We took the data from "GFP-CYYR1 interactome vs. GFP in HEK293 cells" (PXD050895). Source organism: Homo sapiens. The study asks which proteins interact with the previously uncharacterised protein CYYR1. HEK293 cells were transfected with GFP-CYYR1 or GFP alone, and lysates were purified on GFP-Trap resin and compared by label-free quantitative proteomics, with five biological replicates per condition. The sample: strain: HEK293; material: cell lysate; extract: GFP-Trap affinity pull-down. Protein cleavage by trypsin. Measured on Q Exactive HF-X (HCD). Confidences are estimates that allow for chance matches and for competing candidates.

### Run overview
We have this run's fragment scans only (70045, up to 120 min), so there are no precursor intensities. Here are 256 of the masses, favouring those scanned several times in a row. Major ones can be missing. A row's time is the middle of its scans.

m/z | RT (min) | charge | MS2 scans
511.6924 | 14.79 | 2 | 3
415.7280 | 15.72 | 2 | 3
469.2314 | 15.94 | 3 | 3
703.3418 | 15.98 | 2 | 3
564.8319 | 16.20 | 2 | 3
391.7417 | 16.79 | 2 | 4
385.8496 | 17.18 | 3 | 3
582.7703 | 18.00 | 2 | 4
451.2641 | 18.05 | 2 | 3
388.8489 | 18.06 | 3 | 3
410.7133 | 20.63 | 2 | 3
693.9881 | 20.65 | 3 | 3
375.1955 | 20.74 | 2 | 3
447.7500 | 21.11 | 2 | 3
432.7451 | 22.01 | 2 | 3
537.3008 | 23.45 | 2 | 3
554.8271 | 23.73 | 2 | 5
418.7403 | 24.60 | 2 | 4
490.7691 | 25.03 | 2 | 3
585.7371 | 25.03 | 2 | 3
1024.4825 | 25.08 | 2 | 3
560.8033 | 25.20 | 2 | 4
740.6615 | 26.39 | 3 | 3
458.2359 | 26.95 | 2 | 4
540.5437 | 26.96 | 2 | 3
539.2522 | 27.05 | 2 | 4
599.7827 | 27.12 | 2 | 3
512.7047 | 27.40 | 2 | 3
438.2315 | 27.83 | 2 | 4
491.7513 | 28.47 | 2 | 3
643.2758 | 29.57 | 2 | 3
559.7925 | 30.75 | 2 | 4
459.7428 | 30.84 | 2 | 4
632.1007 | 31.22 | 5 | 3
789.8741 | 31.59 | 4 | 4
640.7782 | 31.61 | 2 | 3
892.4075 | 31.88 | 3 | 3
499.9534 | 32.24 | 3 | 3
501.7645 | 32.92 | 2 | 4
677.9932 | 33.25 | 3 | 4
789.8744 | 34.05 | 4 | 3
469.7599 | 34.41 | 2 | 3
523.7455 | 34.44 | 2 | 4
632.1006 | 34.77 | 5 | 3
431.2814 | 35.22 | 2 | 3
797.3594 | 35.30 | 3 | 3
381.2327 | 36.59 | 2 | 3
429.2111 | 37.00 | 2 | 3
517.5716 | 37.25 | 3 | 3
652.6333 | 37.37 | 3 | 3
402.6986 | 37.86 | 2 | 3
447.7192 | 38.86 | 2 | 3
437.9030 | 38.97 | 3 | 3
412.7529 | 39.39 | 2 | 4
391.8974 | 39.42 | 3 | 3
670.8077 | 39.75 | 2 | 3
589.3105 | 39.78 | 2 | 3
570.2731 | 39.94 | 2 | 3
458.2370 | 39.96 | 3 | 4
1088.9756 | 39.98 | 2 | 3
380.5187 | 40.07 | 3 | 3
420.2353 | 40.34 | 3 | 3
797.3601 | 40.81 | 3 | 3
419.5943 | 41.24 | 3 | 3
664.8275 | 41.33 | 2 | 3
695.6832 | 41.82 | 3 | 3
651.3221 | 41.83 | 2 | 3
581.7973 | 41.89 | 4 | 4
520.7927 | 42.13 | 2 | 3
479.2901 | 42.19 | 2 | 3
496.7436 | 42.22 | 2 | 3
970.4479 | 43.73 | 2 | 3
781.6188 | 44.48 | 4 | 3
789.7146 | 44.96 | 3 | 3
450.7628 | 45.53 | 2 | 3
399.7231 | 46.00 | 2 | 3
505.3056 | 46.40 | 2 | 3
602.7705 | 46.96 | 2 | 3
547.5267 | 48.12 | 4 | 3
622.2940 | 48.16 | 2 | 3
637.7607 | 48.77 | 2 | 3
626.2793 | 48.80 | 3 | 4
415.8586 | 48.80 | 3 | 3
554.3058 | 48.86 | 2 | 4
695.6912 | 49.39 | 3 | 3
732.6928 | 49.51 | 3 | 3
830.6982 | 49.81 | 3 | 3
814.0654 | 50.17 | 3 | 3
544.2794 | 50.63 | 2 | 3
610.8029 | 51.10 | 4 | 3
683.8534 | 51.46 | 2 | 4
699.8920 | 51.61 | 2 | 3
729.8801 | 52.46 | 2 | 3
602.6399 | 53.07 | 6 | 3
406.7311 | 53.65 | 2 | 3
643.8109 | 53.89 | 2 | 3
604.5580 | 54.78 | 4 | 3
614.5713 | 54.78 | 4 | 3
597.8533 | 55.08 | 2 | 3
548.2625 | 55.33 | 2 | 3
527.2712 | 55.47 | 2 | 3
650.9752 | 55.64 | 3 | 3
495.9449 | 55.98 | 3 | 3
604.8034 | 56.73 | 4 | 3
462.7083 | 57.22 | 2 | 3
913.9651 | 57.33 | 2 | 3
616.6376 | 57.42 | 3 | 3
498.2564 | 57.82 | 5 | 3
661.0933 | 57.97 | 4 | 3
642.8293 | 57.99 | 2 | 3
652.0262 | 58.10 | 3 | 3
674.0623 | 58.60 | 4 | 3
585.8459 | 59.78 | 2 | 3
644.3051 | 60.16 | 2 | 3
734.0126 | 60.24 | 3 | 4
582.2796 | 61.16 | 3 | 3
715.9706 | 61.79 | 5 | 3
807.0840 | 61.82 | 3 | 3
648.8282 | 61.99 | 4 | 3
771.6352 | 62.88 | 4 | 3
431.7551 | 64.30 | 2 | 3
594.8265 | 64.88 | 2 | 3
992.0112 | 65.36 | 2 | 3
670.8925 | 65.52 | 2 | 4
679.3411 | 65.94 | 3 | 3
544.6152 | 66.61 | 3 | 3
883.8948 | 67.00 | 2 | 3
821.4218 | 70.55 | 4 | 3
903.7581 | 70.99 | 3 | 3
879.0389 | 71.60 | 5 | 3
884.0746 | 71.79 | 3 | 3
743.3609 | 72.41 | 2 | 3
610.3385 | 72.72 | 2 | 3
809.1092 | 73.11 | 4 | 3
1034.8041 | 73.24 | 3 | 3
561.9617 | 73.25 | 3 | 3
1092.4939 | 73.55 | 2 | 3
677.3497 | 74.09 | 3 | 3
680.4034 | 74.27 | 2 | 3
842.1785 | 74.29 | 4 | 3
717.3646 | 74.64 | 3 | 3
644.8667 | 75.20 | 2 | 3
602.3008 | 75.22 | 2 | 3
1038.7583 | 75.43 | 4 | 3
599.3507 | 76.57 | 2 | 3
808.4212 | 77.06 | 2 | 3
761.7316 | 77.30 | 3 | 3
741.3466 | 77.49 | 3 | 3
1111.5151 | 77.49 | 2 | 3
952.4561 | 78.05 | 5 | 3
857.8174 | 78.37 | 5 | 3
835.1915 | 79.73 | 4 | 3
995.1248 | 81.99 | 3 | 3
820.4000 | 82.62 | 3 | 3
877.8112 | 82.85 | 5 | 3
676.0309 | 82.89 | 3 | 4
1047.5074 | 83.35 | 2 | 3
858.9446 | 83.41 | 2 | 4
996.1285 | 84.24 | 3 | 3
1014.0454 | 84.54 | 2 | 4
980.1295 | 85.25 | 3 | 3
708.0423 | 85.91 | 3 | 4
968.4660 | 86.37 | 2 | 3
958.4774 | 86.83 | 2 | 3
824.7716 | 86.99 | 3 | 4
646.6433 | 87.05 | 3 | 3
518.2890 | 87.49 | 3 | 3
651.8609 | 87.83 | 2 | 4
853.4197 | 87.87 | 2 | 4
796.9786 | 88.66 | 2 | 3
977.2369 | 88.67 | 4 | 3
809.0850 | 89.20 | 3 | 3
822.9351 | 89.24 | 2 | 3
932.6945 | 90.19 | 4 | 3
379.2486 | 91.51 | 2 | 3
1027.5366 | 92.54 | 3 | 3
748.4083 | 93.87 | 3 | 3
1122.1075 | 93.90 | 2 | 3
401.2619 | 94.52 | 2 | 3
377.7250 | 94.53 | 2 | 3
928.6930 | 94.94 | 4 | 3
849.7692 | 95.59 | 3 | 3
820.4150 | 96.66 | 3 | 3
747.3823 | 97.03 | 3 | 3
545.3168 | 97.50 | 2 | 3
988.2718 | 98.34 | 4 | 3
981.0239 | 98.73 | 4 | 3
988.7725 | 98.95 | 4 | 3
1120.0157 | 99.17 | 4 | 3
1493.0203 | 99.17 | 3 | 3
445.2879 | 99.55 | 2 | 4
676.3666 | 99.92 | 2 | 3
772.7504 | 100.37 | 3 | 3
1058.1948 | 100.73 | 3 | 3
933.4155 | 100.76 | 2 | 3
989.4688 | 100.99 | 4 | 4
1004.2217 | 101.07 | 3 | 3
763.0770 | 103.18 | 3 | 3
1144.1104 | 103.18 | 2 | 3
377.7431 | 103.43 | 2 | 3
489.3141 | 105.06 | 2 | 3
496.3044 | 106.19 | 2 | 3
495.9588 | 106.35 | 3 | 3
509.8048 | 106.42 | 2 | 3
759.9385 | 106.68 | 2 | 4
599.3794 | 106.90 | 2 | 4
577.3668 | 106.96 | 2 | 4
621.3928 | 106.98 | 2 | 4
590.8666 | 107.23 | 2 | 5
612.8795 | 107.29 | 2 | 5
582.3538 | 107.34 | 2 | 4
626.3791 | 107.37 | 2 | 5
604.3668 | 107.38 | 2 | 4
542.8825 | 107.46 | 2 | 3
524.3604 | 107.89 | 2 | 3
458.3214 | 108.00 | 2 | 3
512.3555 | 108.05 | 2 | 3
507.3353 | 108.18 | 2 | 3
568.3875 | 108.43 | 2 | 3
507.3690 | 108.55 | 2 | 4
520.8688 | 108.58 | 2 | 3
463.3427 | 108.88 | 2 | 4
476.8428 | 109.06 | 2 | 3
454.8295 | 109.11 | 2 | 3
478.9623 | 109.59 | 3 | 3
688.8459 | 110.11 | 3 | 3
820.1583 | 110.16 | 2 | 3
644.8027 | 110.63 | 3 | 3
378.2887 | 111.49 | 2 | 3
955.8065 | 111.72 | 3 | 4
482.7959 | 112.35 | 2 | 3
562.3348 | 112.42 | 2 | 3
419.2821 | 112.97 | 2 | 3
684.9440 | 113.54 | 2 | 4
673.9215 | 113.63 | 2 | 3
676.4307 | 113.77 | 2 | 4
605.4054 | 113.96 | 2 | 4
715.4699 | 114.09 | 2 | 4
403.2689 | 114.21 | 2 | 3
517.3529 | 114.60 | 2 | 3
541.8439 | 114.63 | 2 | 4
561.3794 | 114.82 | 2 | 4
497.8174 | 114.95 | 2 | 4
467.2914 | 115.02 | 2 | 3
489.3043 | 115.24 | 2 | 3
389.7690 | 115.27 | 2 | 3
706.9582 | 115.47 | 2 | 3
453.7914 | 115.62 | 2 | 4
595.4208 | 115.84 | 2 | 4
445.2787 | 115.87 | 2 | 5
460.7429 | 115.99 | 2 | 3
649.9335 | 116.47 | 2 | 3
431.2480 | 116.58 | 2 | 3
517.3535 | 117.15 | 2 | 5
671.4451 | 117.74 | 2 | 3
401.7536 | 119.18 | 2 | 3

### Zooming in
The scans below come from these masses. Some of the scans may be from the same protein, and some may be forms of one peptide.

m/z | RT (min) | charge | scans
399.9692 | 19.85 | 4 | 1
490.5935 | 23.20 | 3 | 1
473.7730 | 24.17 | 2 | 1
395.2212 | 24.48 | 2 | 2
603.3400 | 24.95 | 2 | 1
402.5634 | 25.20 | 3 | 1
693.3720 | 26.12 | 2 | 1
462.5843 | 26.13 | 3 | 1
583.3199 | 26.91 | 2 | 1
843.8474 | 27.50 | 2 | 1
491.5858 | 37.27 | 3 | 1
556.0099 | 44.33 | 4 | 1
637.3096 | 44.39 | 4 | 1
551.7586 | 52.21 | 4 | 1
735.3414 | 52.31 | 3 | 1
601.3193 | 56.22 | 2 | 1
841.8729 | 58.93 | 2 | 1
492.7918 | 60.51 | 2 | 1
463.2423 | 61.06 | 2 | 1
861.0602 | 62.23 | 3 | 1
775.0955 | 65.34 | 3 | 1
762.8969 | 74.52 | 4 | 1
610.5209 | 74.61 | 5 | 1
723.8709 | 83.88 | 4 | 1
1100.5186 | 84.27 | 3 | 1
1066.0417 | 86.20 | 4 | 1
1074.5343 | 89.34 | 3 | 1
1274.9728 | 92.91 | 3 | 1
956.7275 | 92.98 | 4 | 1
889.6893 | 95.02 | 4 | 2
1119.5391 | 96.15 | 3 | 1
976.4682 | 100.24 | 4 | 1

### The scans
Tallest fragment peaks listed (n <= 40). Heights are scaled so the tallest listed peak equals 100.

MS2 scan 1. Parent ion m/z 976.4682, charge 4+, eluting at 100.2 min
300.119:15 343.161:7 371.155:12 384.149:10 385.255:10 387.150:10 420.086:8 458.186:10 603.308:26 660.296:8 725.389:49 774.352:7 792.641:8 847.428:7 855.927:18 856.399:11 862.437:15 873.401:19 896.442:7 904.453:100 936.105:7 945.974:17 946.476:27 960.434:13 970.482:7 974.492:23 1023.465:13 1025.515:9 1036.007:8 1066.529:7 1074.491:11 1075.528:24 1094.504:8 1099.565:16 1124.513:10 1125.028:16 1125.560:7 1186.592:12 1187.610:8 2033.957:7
Plausible peptides:
* LLPNGDYLNVSPSDAVTTGT(+79.97)PPDFFSAALHPGGEPLR: very likely, 90%
From: Insulin receptor substrate 2 (IRS2, Q9Y4H2)
Peaks accounted for:
300.119 → internal-PSD
371.155 → internal-PSDA
384.149 → internal-PNGD
385.255 → y3
387.150 → internal-SPSD
603.308 → y17^3+
660.296 → internal-PNGDYL
725.389 → y7
847.428 → y16-NH3^2+
855.927 → y16^2+
862.437 → y8
904.453 → y17^2+
945.974 → y18-H3PO4^2+
946.476 → y18-H3PO4^2+ M+1
974.492 → y19-H3PO4^2+
1023.465 → y19^2+
1075.528 → y21-H3PO4^2+
1099.565 → b10
1124.513 → y21^2+
1186.592 → b11
1187.610 → y12-NH3

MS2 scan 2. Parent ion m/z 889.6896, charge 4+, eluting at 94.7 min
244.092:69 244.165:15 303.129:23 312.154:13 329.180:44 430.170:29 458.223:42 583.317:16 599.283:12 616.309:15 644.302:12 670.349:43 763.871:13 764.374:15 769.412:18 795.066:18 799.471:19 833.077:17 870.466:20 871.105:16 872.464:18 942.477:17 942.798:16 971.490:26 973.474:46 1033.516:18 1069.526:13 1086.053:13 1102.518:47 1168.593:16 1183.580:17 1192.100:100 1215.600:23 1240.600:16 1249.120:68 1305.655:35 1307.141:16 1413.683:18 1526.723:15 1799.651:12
Plausible peptides:
* TLNEWSSQINPDLVREFPDVLECTVSHAVEK: near certain, 99%
From: Glutamate--cysteine ligase regulatory subunit (GCLM, P48507)
Peaks accounted for:
244.092 → internal-NE
303.129 → internal-SSQ
312.154 → b3-NH3
329.180 → b3
430.170 → internal-NEW
458.223 → b4
583.317 → y5
616.309 → a5
644.302 → b5
670.349 → y6
763.871 → y14^2+
764.374 → y14^2+ M+1
769.412 → y7
795.066 → y21^3+
833.077 → y22^3+
870.466 → y8
942.477 → y25^3+
971.490 → y26^3+
973.474 → y9
1033.516 → y27^3+
1086.053 → y19^2+
1102.518 → y10
1183.580 → y21-NH3^2+
1192.100 → y21^2+
1215.600 → y11
1240.600 → y22-NH3^2+
1249.120 → y22^2+
1305.655 → y23^2+

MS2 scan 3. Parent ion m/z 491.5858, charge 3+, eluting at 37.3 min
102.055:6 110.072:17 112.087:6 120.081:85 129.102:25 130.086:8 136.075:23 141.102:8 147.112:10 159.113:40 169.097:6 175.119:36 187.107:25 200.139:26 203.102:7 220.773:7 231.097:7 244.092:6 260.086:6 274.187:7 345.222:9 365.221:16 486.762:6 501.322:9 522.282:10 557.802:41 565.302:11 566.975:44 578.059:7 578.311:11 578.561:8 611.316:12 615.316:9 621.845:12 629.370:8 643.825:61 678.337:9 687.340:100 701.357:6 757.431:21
Plausible peptides:
* VSGDAAQDLDRGLR: near certain, 99%
From: Insulin receptor substrate 2 (IRS2, Q9Y4H2)
Peaks accounted for:
112.087 → immonium R-NH3
159.113 → a2
169.097 → b2-H2O
175.119 → y1
187.107 → b2
244.092 → internal-QD
260.086 → internal-SGD
345.222 → y3
365.221 → y6^2+
486.762 → y8^2+
501.322 → y4
522.282 → y9^2+
557.802 → y10^2+
615.316 → y11^2+
643.825 → y12^2+
678.337 → y13-H2O^2+
687.340 → y13^2+

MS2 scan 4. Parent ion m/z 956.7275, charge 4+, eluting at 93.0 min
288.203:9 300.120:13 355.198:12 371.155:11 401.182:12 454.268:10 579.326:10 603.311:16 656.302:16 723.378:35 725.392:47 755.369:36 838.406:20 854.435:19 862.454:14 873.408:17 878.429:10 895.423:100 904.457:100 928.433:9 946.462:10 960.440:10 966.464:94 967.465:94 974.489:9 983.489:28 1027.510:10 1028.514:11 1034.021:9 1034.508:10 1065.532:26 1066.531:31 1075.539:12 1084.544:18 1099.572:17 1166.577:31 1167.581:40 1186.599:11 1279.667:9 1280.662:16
Plausible peptides:
* LLPNGDYLNVSPSDAVTTGTPPDFFSAALHPGGEPLR at M+1: very likely, 85%
From: Insulin receptor substrate 2 (IRS2, Q9Y4H2)
Peaks accounted for:
288.203 → y2
300.120 → internal-PSD
371.155 → internal-PSDA
603.311 → y17^3+
725.392 → y7
755.369 → b7-H2O
862.454 → y8
904.457 → y17^2+
946.462 → y18-NH3^2+
974.489 → y19-H2O^2+
983.489 → y19^2+
1034.021 → y20^2+
1075.539 → y21-H2O^2+
1084.544 → y21^2+
1099.572 → b10
1186.599 → b11

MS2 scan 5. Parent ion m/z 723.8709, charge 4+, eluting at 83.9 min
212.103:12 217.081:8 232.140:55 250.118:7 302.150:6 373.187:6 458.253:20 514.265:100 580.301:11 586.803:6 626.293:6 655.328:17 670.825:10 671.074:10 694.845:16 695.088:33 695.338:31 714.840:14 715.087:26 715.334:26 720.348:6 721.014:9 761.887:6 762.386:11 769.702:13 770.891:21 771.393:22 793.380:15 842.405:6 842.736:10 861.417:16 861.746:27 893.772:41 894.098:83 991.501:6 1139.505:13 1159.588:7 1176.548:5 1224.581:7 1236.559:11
Plausible peptides:
* LSLMEQVSGVEAFLQASQPPDPHRGAK: toss-up, 60%
From: Insulin receptor substrate 2 (IRS2, Q9Y4H2), if the peptide is right
Peaks accounted for:
586.803 → y11-NH3^2+
694.845 → y13^2+
762.386 → y7-H2O

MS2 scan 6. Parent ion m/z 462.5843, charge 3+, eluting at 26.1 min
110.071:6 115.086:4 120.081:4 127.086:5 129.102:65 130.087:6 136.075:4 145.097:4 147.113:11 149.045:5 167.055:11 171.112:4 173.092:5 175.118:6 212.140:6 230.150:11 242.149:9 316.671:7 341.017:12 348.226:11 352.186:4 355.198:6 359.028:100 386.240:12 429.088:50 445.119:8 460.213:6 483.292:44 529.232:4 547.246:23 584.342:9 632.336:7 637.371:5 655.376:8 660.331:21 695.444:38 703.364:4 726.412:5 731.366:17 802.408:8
Plausible peptides:
* SRTDSLAATPPAAK: near certain, 99%
From: Insulin receptor substrate 2 (IRS2, Q9Y4H2)
Peaks accounted for:
129.102 → y1-H2O
130.087 → y1-NH3
145.097 → y3^2+
147.113 → y1
242.149 → y5^2+
355.198 → y8-NH3^2+
386.240 → y4
460.213 → b4
483.292 → y5
529.232 → b5-H2O
547.246 → b5
584.342 → y6
632.336 → a6
637.371 → y7-H2O
655.376 → y7
660.331 → b6
726.412 → y8
731.366 → b7
802.408 → b8

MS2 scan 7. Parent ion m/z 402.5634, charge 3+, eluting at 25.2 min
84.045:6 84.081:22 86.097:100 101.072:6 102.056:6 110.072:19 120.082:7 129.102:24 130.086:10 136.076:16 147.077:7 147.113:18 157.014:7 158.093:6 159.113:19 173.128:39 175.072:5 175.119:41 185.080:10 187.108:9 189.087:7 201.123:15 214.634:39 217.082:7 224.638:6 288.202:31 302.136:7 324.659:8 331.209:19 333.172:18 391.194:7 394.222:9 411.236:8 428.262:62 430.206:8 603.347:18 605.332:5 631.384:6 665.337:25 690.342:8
Plausible peptides:
* KGHAVGDIPGVR: very likely, 90%
From: Small ribosomal subunit protein uS12 (RPS23, P62266)
Peaks accounted for:
84.081 → immonium K-NH3
86.097 → immonium L/I
110.072 → immonium H
158.093 → y1-NH3
175.119 → y1
214.634 → y4^2+
324.659 → b7-NH3^2+
331.209 → y3
333.172 → b7^2+
394.222 → b4
411.236 → y4-NH3
428.262 → y4
665.337 → b7

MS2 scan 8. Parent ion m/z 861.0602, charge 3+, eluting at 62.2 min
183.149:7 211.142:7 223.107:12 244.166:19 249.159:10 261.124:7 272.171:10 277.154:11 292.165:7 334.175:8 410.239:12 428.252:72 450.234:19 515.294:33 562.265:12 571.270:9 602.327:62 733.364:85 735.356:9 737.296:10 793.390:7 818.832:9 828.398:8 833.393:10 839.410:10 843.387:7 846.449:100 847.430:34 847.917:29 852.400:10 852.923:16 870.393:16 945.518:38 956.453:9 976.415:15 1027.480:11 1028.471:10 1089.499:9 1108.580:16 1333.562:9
Plausible peptides:
* SYKAPYTCGGDSDQYVLMSSPVGR: very likely, 90%
From: Insulin receptor substrate 2 (IRS2, Q9Y4H2)
Peaks accounted for:
223.107 → a2
261.124 → internal-PY
292.165 → internal-YK
450.234 → b4
515.294 → y5
602.327 → y6
733.364 → y7
737.296 → b14^2+
793.390 → b7-H2O
818.832 → b15^2+
846.449 → y8
945.518 → y9
1108.580 → y10

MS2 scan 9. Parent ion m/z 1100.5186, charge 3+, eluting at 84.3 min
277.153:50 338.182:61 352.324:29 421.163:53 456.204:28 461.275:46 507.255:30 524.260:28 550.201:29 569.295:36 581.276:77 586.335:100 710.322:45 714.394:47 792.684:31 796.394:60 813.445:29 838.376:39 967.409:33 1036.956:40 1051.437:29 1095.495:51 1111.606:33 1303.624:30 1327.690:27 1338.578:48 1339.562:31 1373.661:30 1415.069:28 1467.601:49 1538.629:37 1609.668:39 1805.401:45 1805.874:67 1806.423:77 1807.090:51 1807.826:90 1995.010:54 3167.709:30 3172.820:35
Plausible peptides:
* YLIALYTKDEYFAVAAENEQEQEGWYR: near certain, 99%
From: Insulin receptor substrate 2 (IRS2, Q9Y4H2)
Peaks accounted for:
277.153 → b2
338.182 → y2
461.275 → b4
524.260 → y3
581.276 → y4
710.322 → y5
796.394 → b13^2+
838.376 → y6
967.409 → y7
1036.956 → y17-NH3^2+
1095.495 → y8
1338.578 → y10
1373.661 → b11
1467.601 → y11
1538.629 → y12
1609.668 → y13

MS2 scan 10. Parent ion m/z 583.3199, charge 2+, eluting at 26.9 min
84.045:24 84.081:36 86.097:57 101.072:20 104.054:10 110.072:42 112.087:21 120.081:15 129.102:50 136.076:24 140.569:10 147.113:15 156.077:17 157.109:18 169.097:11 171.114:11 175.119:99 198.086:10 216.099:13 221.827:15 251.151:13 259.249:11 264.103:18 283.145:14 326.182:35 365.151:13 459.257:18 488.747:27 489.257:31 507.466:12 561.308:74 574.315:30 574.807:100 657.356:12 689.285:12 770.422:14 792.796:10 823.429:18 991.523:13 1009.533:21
Plausible peptides:
* RTYSLTTPAR: very likely, 90%
From: Insulin receptor substrate 2 (IRS2, Q9Y4H2)
Peaks accounted for:
86.097 → immonium L/I
112.087 → immonium R-NH3
136.076 → immonium Y
157.109 → y1-H2O
175.119 → y1
326.182 → y3-NH3
574.315 → parent-H2O^2+
574.807 → parent-NH3^2+
823.429 → b7
991.523 → b9
1009.533 → y9

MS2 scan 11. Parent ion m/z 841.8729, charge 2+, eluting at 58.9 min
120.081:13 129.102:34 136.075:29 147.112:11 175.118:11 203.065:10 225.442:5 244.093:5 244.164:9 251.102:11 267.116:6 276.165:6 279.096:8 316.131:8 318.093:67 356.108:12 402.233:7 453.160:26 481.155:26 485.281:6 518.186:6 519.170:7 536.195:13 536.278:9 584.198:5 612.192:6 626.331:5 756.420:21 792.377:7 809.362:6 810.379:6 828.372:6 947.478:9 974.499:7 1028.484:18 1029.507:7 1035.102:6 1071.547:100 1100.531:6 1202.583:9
Plausible peptides:
* SDDYMPMSPASVSAPK: near certain, 99%
From: Insulin receptor substrate 2 (IRS2, Q9Y4H2)
Peaks accounted for:
129.102 → y1-H2O
136.075 → immonium Y
147.112 → y1
203.065 → b2
244.164 → y2
251.102 → internal-DY-CO
279.096 → internal-DY
316.131 → internal-PMS
318.093 → b3
402.233 → y4
453.160 → a4
481.155 → b4
536.278 → y11^2+
584.198 → a5
612.192 → b5
756.420 → y8
974.499 → y10
1071.547 → y11
1202.583 → y12

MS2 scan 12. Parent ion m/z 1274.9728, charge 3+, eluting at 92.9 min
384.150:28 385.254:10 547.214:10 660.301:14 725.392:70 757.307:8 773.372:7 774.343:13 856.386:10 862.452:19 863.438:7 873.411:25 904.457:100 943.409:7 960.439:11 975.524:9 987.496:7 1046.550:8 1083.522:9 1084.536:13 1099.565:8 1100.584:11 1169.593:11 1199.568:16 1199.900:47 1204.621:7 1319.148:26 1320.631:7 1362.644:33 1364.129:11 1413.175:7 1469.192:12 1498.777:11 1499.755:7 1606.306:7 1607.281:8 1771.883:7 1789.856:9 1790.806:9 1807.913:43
Relative to scan 1, the neutral mass is about 79.95 Da lighter. Shared peaks include scan 1's b10, y3, y7, y8 and y17^2+. Shifted by that mass, divided by the ion's charge: scan 1's y21^2+ to 1084.536.
Plausible peptides:
* LLPNGDYLNVSPSDAVTTGTPPDFFSAALHPGGEPLR: very likely, 90%
From: Insulin receptor substrate 2 (IRS2, Q9Y4H2)
Peaks accounted for:
384.150 → internal-PNGD
385.254 → y3
547.214 → internal-PNGDY
725.392 → y7
773.372 → b7
862.452 → y8
904.457 → y17^2+
975.524 → y9
1046.550 → y10
1084.536 → y21^2+
1099.565 → b10
1100.584 → y11-NH3
1169.593 → y23^2+
1199.568 → y35^3+
1199.900 → y35^3+ M+1
1204.621 → y12
1319.148 → y26^2+
1362.644 → y27^2+
1469.192 → y29^2+
1498.777 → y14
1607.281 → y31^2+
1789.856 → y35-H2O^2+
1807.913 → y17

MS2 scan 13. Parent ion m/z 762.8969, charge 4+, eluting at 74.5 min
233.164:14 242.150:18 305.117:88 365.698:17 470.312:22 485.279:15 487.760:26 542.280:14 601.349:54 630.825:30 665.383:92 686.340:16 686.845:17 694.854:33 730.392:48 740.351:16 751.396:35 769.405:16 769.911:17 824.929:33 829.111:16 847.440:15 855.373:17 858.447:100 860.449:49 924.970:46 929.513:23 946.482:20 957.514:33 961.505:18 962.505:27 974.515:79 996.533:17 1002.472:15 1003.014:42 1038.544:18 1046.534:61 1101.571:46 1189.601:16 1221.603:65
Plausible peptides:
* RLSLMEQVSGVEAFLQASQPPDPHRGAK: near certain, 99%
From: Insulin receptor substrate 2 (IRS2, Q9Y4H2)
Peaks accounted for:
242.150 → internal-LQ
365.698 → b6^2+
470.312 → b4
487.760 → y9^2+
542.280 → b10-H2O^2+
601.349 → b5
630.825 → y12^2+
665.383 → y6
686.340 → y13-NH3^2+
686.845 → y13-NH3^2+ M+1
694.854 → y13^2+
730.392 → b6
751.396 → y14^2+
824.929 → y15^2+
858.447 → b7
860.449 → y16^2+
924.970 → y17^2+
957.514 → b8
974.515 → y9
1003.014 → y19^2+
1046.534 → y20^2+
1101.571 → b10
1189.601 → y11

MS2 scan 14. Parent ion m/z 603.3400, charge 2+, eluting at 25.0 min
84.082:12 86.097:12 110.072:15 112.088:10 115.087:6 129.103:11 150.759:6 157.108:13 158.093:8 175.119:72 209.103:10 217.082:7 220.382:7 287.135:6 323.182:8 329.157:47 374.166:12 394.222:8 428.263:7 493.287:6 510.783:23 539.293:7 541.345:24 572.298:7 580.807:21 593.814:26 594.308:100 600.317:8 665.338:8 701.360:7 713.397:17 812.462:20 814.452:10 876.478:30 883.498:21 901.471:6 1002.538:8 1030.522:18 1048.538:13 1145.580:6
Same neutral mass as scan 7, at another charge and at about the same time. Shared peaks include that scan's b4, b7, y1 and y4.
Plausible peptides:
* KGHAVGDIPGVR: near certain, 99%
From: Small ribosomal subunit protein uS12 (RPS23, P62266)
Peaks accounted for:
84.082 → immonium K-NH3
86.097 → immonium L/I
110.072 → immonium H
112.088 → immonium R-NH3
157.108 → y1-H2O
158.093 → y1-NH3
175.119 → y1
323.182 → b3
394.222 → b4
428.263 → y4
493.287 → b5
510.783 → y10^2+
539.293 → y11^2+
541.345 → y5
665.338 → b7
713.397 → y7
812.462 → y8
883.498 → y9
1002.538 → y10-H2O

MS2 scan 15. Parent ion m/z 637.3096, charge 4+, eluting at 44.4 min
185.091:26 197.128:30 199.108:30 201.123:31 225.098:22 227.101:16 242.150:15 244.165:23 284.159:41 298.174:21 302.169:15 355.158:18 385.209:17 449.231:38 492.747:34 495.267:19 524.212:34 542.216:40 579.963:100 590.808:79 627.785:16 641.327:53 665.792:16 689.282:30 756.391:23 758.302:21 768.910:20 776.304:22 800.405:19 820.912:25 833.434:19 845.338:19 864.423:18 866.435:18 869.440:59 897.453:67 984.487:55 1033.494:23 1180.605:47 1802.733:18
Plausible peptides:
* HSSETFSSTTTVTPVSPSFAHNPK: very likely, 90%
From: Insulin receptor substrate 2 (IRS2, Q9Y4H2)
Peaks accounted for:
185.091 → internal-SP
197.128 → internal-PV
199.108 → internal-TP
201.123 → internal-TV
225.098 → b2
244.165 → y2
284.159 → internal-PVS
298.174 → internal-VTP
302.169 → internal-TTV
385.209 → internal-TPVS
449.231 → y8^2+
492.747 → y9^2+
495.267 → y4
524.212 → b5-H2O
542.216 → b5
590.808 → y11^2+
641.327 → y12^2+
689.282 → b6
758.302 → b7-H2O
800.405 → y7
833.434 → y16-H2O^2+
845.338 → b8-H2O
897.453 → y8
984.487 → y9
1180.605 → y11

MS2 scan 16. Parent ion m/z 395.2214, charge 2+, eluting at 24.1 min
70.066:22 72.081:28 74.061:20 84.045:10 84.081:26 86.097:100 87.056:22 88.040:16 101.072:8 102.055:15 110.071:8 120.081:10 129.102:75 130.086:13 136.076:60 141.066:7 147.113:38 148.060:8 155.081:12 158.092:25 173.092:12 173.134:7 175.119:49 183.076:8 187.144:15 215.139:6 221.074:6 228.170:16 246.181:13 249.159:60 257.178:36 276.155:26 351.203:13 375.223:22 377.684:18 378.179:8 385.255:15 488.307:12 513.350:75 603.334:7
Plausible peptides:
* EATIVKE: very likely, 95%
From: Insulin receptor substrate 2 (IRS2, Q9Y4H2)
Peaks accounted for:
72.081 → immonium V
74.061 → immonium T
84.045 → immonium E-H2O
84.081 → immonium K-NH3
86.097 → immonium L/I
102.055 → a1
148.060 → y1
173.092 → a2
183.076 → b2-H2O
276.155 → y2
375.223 → y3
488.307 → y4

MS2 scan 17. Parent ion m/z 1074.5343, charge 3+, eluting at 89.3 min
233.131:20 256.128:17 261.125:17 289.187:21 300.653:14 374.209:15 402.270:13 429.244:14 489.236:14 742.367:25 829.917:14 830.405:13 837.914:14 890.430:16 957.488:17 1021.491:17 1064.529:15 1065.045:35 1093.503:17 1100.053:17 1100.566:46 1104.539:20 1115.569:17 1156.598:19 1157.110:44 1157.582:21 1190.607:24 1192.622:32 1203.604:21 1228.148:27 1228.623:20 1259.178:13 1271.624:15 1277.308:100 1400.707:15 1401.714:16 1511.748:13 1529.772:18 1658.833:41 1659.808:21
Plausible peptides:
* SCVLFNCAALASQIAAEQN(+0.98)LDNDEGLKIAAK: toss-up, 45%
* SCVLFNCAALASQIAAEQNLDN(+0.98)DEGLKIAAK: long shot, 30%
* SCVLFNCAALASQIAAEQ(+0.98)NLDNDEGLKIAAK: long shot, 10%
From: Programmed cell death 6-interacting protein (PDCD6IP, Q8WUM4)
Peaks accounted for, taking the likeliest candidate:
289.187 → y3
402.270 → y4
829.917 → y15^2+
957.488 → y18^2+
1065.045 → y20^2+
1093.503 → b11
1100.566 → y21^2+
1156.598 → y11-NH3
1157.110 → y22^2+
1192.622 → y23^2+
1228.148 → y24^2+
1401.714 → y13
1511.748 → y14-H2O
1529.772 → y14
1658.833 → y15

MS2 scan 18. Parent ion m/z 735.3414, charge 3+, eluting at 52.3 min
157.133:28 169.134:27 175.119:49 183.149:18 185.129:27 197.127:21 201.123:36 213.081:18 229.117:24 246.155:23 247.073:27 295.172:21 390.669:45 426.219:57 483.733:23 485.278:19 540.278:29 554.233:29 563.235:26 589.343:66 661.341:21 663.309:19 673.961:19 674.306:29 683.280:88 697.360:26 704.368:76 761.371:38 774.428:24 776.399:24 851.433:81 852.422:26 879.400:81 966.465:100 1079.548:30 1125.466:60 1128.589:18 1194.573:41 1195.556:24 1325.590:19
Plausible peptides:
* IACHEEPVMDLDFDSQKAR: near certain, 99%
From: Guanine nucleotide-binding protein subunit beta-like protein 1 (GNB1L, Q9BYB4)
Peaks accounted for:
157.133 → a2
169.134 → internal-PV-CO
175.119 → y1
185.129 → b2
197.127 → internal-PV
201.123 → internal-DL-CO
229.117 → internal-DL
246.155 → y2
247.073 → internal-MD
295.172 → y5^2+
390.669 → b7^2+
426.219 → y7^2+
483.733 → y8^2+
485.278 → y4-NH3
540.278 → y9^2+
554.233 → b5
563.235 → b10^2+
589.343 → y5
663.309 → y11^2+
673.961 → y17^3+
683.280 → b6
704.368 → y6
761.371 → y13^2+
851.433 → y7
879.400 → b8
966.465 → y8
1079.548 → y9
1125.466 → b10
1194.573 → y10
1325.590 → y11

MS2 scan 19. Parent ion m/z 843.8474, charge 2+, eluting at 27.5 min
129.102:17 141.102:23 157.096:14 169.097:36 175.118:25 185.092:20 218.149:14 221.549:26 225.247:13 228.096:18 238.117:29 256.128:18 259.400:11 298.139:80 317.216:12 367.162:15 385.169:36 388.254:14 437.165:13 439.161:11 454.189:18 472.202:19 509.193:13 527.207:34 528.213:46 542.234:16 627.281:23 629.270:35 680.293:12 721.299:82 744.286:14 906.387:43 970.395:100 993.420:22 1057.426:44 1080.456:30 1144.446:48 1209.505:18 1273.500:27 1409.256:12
Plausible peptides:
* ASSPAESSPEDSGYM(+15.99)R: near certain, 99%
From: Insulin receptor substrate 2 (IRS2, Q9Y4H2)
Peaks accounted for:
175.118 → y1
228.096 → b3-H2O
238.117 → internal-SPA-H2O
256.128 → internal-SPA
298.139 → internal-PAE
385.169 → internal-SPAE
472.202 → internal-PAESS
542.234 → y4
629.270 → y5
680.293 → y6-CH4SO
721.299 → y13^2+
744.286 → y6
906.387 → y8-CH4SO
970.395 → y8
993.420 → y9-CH4SO
1057.426 → y9
1080.456 → y10-CH4SO
1144.446 → y10
1209.505 → y11-CH4SO
1273.500 → y11

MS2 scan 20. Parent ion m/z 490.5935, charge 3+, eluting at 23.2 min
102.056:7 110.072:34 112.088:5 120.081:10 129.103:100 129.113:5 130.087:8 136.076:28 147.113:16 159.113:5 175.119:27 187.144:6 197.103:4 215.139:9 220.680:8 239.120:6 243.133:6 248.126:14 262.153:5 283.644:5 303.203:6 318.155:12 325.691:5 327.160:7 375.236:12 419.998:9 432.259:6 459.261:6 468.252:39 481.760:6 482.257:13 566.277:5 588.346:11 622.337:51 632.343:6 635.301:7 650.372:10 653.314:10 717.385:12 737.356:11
Plausible peptides:
* RHNSASVENVSLR at M+1: near certain, 99%
From: Insulin receptor substrate 2 (IRS2, Q9Y4H2)
Peaks accounted for:
102.056 → immonium E
110.072 → immonium H
112.088 → immonium R-NH3
129.113 → a1
175.119 → y1
239.120 → b4-H2O^2+
248.126 → b4^2+
283.644 → b5^2+
318.155 → b6-H2O^2+
327.160 → b6^2+
375.236 → y3
566.277 → b5
588.346 → y5
635.301 → b6-H2O
653.314 → b6
717.385 → y6

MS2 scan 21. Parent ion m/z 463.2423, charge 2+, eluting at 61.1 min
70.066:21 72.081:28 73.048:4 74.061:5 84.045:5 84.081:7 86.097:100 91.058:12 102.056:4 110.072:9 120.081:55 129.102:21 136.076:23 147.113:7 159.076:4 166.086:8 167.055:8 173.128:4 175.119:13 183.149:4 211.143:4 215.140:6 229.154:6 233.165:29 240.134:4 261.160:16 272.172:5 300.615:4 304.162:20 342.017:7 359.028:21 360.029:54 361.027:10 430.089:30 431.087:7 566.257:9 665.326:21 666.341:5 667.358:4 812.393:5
Plausible peptides:
* LFVFDER: near certain, 99%
From: Thiosulfate sulfurtransferase/rhodanese-like domain-containing protein 2 (TSTD2, Q5T7W7)
Peaks accounted for:
72.081 → immonium V
84.045 → immonium E-H2O
86.097 → immonium L/I
102.056 → immonium E
120.081 → immonium F
175.119 → y1
233.165 → a2
261.160 → b2
304.162 → y2
566.257 → y4
665.326 → y5
812.393 → y6

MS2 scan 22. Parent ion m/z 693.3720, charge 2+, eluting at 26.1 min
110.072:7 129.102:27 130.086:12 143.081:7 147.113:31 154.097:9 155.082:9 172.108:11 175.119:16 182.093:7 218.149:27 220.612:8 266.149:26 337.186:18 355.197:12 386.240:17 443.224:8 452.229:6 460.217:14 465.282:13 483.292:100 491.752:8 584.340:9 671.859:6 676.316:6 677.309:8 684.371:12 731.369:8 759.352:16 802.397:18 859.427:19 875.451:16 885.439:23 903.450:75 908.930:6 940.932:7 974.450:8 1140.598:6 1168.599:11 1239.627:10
The same neutral mass as scan 6, at another charge and at about the same time. Shared peaks include that scan's b4, b7, b8, y1, y4, y5 and y6.
Plausible peptides:
* SRTDSLAATPPAAK: near certain, 99%
From: Insulin receptor substrate 2 (IRS2, Q9Y4H2)
Peaks accounted for:
129.102 → y1-H2O
130.086 → y1-NH3
143.081 → internal-AA
147.113 → y1
218.149 → y2
266.149 → internal-PPA
337.186 → internal-PPAA
355.197 → y8-NH3^2+
386.240 → y4
443.224 → b9-H2O^2+
452.229 → b9^2+
460.217 → b4
483.292 → y5
491.752 → b10-H2O^2+
584.340 → y6
684.371 → parent-H2O^2+
731.369 → b7
802.397 → b8
875.451 → a9
885.439 → b9-H2O
903.450 → b9
1140.598 → a12
1168.599 → b12
1239.627 → b13

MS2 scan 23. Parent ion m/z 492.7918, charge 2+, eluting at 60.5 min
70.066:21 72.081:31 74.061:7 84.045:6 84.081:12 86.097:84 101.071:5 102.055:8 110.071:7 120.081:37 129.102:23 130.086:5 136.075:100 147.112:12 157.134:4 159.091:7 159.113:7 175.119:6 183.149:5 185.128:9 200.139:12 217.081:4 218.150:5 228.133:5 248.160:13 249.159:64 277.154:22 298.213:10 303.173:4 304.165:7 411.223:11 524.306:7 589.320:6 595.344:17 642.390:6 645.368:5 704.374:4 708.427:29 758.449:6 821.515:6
Plausible peptides:
* YLIALYTK: near certain, 99%
From: Insulin receptor substrate 2 (IRS2, Q9Y4H2)
Peaks accounted for:
74.061 → immonium T
84.081 → immonium K-NH3
86.097 → immonium L/I
129.102 → y1-H2O
130.086 → y1-NH3
136.075 → immonium Y
147.112 → y1
157.134 → internal-IA-CO
185.128 → internal-IA
248.160 → y2
249.159 → a2
277.154 → b2
298.213 → internal-LIA
411.223 → y3
524.306 → y4
595.344 → y5
708.427 → y6
821.515 → y7

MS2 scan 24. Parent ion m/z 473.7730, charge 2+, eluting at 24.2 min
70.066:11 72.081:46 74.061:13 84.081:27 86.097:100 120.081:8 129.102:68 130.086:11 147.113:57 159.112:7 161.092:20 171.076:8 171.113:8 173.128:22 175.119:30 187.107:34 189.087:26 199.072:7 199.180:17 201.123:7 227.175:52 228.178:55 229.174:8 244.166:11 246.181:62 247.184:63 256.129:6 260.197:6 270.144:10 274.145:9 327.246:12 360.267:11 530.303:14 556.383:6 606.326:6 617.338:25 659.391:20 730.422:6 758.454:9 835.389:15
Plausible peptides:
* TSVCALKPK: near certain, 99%
From: Guanine nucleotide-binding protein subunit beta-like protein 1 (GNB1L, Q9BYB4)
Peaks accounted for:
70.066 → immonium P
72.081 → immonium V
74.061 → a1
84.081 → immonium K-NH3
86.097 → immonium L/I
129.102 → y1-H2O
130.086 → y1-NH3
147.113 → y1
161.092 → a2
171.076 → b2-H2O
189.087 → b2
244.166 → y2
270.144 → b3-H2O
556.383 → y5
659.391 → y6
758.454 → y7

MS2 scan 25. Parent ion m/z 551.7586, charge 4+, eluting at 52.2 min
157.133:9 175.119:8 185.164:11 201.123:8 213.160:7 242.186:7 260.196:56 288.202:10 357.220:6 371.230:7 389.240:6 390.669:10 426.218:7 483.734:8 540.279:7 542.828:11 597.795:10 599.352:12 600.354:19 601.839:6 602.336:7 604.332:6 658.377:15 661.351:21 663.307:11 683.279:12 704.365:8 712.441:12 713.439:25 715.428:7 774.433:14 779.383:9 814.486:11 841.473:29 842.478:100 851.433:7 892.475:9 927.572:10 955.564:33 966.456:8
The same neutral mass as scan 18, at another charge and at about the same time. Shared peaks include that scan's y1, y6, y7, y7^2+, y8, y8^2+, y9^2+ and y11^2+.
Plausible peptides:
* IACHEEPVMDLDFDSQKAR: near certain, 99%
From: Guanine nucleotide-binding protein subunit beta-like protein 1 (GNB1L, Q9BYB4)
Peaks accounted for:
157.133 → a2
175.119 → y1
357.220 → y3-NH3
390.669 → b7^2+
426.218 → y7^2+
483.734 → y8^2+
540.279 → y9^2+
597.795 → y10^2+
663.307 → y11^2+
683.279 → b6
704.365 → y6
851.433 → y7
966.456 → y8

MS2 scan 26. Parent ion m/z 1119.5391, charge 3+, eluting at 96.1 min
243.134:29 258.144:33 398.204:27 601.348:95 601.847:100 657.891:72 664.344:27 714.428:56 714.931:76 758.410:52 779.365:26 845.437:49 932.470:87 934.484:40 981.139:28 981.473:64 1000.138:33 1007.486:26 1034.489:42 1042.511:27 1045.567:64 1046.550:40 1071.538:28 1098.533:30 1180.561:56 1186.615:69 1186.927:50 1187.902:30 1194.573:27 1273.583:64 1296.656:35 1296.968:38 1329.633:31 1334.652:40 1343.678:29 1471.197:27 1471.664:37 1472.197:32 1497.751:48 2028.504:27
Plausible peptides:
* SAVTGPGELWM(+15.99)QADDSVVAQNIHETILEAMK: toss-up, 60%
From: Insulin receptor substrate 2 (IRS2, Q9Y4H2), if the peptide is right
Peaks accounted for:
258.144 → b3
398.204 → b5-H2O
934.484 → y8
1042.511 → y19^2+
1071.538 → y9
1273.583 → b12
1329.633 → y23^2+
1471.197 → y26^2+
1497.751 → y13

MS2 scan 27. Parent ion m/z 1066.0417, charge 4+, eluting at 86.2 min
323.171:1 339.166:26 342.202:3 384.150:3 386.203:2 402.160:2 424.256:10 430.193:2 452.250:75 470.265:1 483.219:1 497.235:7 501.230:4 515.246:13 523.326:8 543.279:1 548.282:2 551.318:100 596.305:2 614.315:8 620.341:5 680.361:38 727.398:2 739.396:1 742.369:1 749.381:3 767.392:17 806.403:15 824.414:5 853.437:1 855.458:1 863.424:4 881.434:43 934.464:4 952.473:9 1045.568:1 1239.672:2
Plausible peptides:
* ETSAGFQNGLNYIAIDVREEPGLPPQPQPPPPPLPQPGDK: toss-up, 60%
From: Insulin receptor substrate 2 (IRS2, Q9Y4H2), if the peptide is right
Peaks accounted for:
620.341 → y12^2+
1045.568 → y10
1239.672 → y12

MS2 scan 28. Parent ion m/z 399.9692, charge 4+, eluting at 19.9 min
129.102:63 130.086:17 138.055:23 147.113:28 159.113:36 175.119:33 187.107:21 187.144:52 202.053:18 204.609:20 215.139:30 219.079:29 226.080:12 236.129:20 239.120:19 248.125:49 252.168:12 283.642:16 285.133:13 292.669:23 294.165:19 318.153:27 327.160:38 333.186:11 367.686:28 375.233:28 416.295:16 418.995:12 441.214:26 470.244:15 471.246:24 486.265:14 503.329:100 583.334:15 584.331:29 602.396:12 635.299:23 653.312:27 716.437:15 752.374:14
Plausible peptides:
* RHNSASVENVSLRK: near certain, 99%
From: Insulin receptor substrate 2 (IRS2, Q9Y4H2)
Peaks accounted for:
129.102 → y1-H2O
130.086 → y1-NH3
147.113 → y1
159.113 → internal-SV-CO
187.107 → internal-SV
204.609 → b3^2+
239.120 → b4-H2O^2+
248.125 → b4^2+
252.168 → y4^2+
283.642 → b5^2+
294.165 → b2
318.153 → b6-H2O^2+
327.160 → b6^2+
367.686 → b7-H2O^2+
416.295 → y3
441.214 → b8^2+
503.329 → y4
602.396 → y5
635.299 → b6-H2O
653.312 → b6
716.437 → y6
752.374 → b7

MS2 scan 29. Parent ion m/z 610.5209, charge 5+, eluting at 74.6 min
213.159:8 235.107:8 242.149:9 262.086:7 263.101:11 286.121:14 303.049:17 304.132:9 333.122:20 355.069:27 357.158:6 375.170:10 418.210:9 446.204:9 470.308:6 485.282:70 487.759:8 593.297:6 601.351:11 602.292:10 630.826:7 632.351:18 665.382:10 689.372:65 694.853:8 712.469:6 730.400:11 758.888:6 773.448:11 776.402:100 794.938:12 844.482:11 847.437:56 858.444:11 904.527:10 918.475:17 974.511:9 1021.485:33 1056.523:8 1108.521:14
The same neutral mass as scan 13, at another charge and at about the same time. Shared peaks include that scan's b5, b6, b7, y6, y9, y9^2+, y12^2+ and y13^2+.
Plausible peptides:
* RLSLMEQVSGVEAFLQASQPPDPHRGAK: very likely, 90%
From: Insulin receptor substrate 2 (IRS2, Q9Y4H2)
Peaks accounted for:
470.308 → b4
487.759 → y9^2+
601.351 → b5
630.826 → y12^2+
665.382 → y6
694.853 → y13^2+
730.400 → b6
858.444 → b7
974.511 → y9

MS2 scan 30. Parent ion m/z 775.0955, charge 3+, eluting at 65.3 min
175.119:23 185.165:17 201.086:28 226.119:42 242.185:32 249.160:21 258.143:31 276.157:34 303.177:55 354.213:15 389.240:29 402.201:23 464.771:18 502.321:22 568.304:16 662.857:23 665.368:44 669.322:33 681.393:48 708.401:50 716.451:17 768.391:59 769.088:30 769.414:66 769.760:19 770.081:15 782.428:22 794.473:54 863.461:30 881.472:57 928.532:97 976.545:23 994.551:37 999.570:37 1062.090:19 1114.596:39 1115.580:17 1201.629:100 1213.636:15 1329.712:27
Plausible peptides:
* (+42.01)-GTPQKDVIIKSDAPDTLLLEK: near certain, 99%
From: Geranylgeranyl transferase type-2 subunit beta (RABGGTB, P53611)
Peaks accounted for:
201.086 → b2
226.119 → internal-PQ
242.185 → internal-IK
258.143 → y2-H2O
276.157 → y2
354.213 → internal-PQK
389.240 → y3
402.201 → internal-KSDA
464.771 → y8^2+
502.321 → y4
568.304 → internal-PQKDV
662.857 → b12^2+
665.368 → y12^2+
669.322 → b6
681.393 → internal-PQKDVI
708.401 → y19^3+
716.451 → y6
768.391 → b7
769.088 → parent-H2O^3+
769.414 → parent-NH3^3+
863.461 → b8-H2O
881.472 → b8
928.532 → y8
976.545 → b9-H2O
994.551 → b9
999.570 → y9
1062.090 → y19^2+
1114.596 → y10
1201.629 → y11
1329.712 → y12

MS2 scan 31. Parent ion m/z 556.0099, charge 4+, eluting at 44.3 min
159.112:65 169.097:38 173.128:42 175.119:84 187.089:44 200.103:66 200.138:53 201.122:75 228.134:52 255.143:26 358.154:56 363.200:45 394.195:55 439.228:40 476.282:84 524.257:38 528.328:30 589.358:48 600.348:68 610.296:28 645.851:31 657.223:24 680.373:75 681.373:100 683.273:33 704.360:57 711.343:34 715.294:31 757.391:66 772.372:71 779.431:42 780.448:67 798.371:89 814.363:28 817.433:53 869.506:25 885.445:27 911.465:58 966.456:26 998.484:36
Plausible peptides: no confident match

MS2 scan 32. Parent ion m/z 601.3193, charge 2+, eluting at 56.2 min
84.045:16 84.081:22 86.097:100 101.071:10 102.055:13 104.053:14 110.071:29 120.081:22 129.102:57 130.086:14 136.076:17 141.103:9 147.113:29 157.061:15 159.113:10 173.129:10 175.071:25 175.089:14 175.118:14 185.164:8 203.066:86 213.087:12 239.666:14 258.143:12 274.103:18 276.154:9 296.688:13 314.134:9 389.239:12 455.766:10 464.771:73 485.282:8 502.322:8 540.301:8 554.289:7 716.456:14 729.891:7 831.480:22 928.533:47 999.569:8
Against scan 30, this peptide measures about 1121.64 Da lighter. The peaks in common include that scan's y2, y3, y4, y6, y8, y8^2+ and y9.
Plausible peptides:
* SDAPDTLLLEK: near certain, 99%
From: Geranylgeranyl transferase type-2 subunit beta (RABGGTB, P53611)
Peaks accounted for:
84.045 → immonium E-H2O
84.081 → immonium K-NH3
86.097 → immonium L/I
102.055 → immonium E
129.102 → y1-H2O
130.086 → y1-NH3
147.113 → y1
175.071 → a2
203.066 → b2
213.087 → internal-PD
258.143 → y2-H2O
274.103 → b3
276.154 → y2
314.134 → internal-PDT
389.239 → y3
455.766 → y8-H2O^2+
464.771 → y8^2+
502.322 → y4
540.301 → internal-PDTLL
716.456 → y6
831.480 → y7
928.533 → y8
999.569 → y9

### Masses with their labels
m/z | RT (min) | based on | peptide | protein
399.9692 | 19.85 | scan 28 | RHNSASVENVSLRK | IRS2
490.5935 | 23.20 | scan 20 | RHNSASVENVSLR at M+1 | IRS2
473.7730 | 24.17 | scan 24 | TSVCALKPK | GNB1L
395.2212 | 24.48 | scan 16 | EATIVKE | IRS2
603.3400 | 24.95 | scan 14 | KGHAVGDIPGVR | RPS23
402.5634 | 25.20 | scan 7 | KGHAVGDIPGVR | RPS23
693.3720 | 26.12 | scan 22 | SRTDSLAATPPAAK | IRS2
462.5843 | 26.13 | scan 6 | SRTDSLAATPPAAK | IRS2
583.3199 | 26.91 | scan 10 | RTYSLTTPAR | IRS2
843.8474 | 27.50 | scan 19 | ASSPAESSPEDSGYM(+15.99)R | IRS2
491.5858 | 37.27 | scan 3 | VSGDAAQDLDRGLR | IRS2
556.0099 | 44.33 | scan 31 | unknown | -
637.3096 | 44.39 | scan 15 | HSSETFSSTTTVTPVSPSFAHNPK | IRS2
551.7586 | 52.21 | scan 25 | IACHEEPVMDLDFDSQKAR | GNB1L
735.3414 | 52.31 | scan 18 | IACHEEPVMDLDFDSQKAR | GNB1L
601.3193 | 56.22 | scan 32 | SDAPDTLLLEK | RABGGTB
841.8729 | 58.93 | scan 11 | SDDYMPMSPASVSAPK | IRS2
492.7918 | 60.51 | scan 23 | YLIALYTK | IRS2
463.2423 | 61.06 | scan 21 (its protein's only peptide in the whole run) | LFVFDER | TSTD2 (rests on one peptide)
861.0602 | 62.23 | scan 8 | SYKAPYTCGGDSDQYVLMSSPVGR | IRS2
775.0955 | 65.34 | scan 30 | (+42.01)-GTPQKDVIIKSDAPDTLLLEK | RABGGTB
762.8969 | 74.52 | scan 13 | RLSLMEQVSGVEAFLQASQPPDPHRGAK | IRS2
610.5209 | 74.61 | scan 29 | RLSLMEQVSGVEAFLQASQPPDPHRGAK | IRS2
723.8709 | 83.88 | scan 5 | LSLMEQVSGVEAFLQASQPPDPHRGAK (uncertain) | IRS2, if the peptide is right
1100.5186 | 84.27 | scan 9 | YLIALYTKDEYFAVAAENEQEQEGWYR | IRS2
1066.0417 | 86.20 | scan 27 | ETSAGFQNGLNYIAIDVREEPGLPPQPQPPPPPLPQPGDK (uncertain) | IRS2, if the peptide is right
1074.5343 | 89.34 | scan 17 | SCVLFNCAALASQIAAEQN(+0.98)LDNDEGLKIAAK (site uncertain) | PDCD6IP
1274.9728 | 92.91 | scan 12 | LLPNGDYLNVSPSDAVTTGTPPDFFSAALHPGGEPLR | IRS2
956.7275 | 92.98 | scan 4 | LLPNGDYLNVSPSDAVTTGTPPDFFSAALHPGGEPLR at M+1 | IRS2
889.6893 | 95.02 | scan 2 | TLNEWSSQINPDLVREFPDVLECTVSHAVEK | GCLM
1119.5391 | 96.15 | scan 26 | SAVTGPGELWM(+15.99)QADDSVVAQNIHETILEAMK (uncertain) | IRS2, if the peptide is right
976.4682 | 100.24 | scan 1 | LLPNGDYLNVSPSDAVTTGT(+79.97)PPDFFSAALHPGGEPLR | IRS2

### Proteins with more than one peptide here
- Scans 1, 3, 4, 6, 8, 9, 10, 11, 12, 13, 15, 16, 19, 20, 22, 23, 28 and 29: 14 peptides of Insulin receptor substrate 2 (IRS2, Q9Y4H2). These scans cover residues 111-137, 342-355, 559-572, 574-583, 672-687, 729-744, 760-796, 809-832, 1107-1134, 1147-1184 and 1332-1338 of its 1338 residues. Scans 5, 26 and 27 may belong here too.
- Scans 18, 24 and 25: 2 peptides of Guanine nucleotide-binding protein subunit beta-like protein 1 (GNB1L, Q9BYB4). These scans cover residues 149-157 and 204-222 of its 327 residues.
- Scans 30 and 32: 2 peptides of Geranylgeranyl transferase type-2 subunit beta (RABGGTB, P53611). These scans cover residues 2-22 of its 331 residues.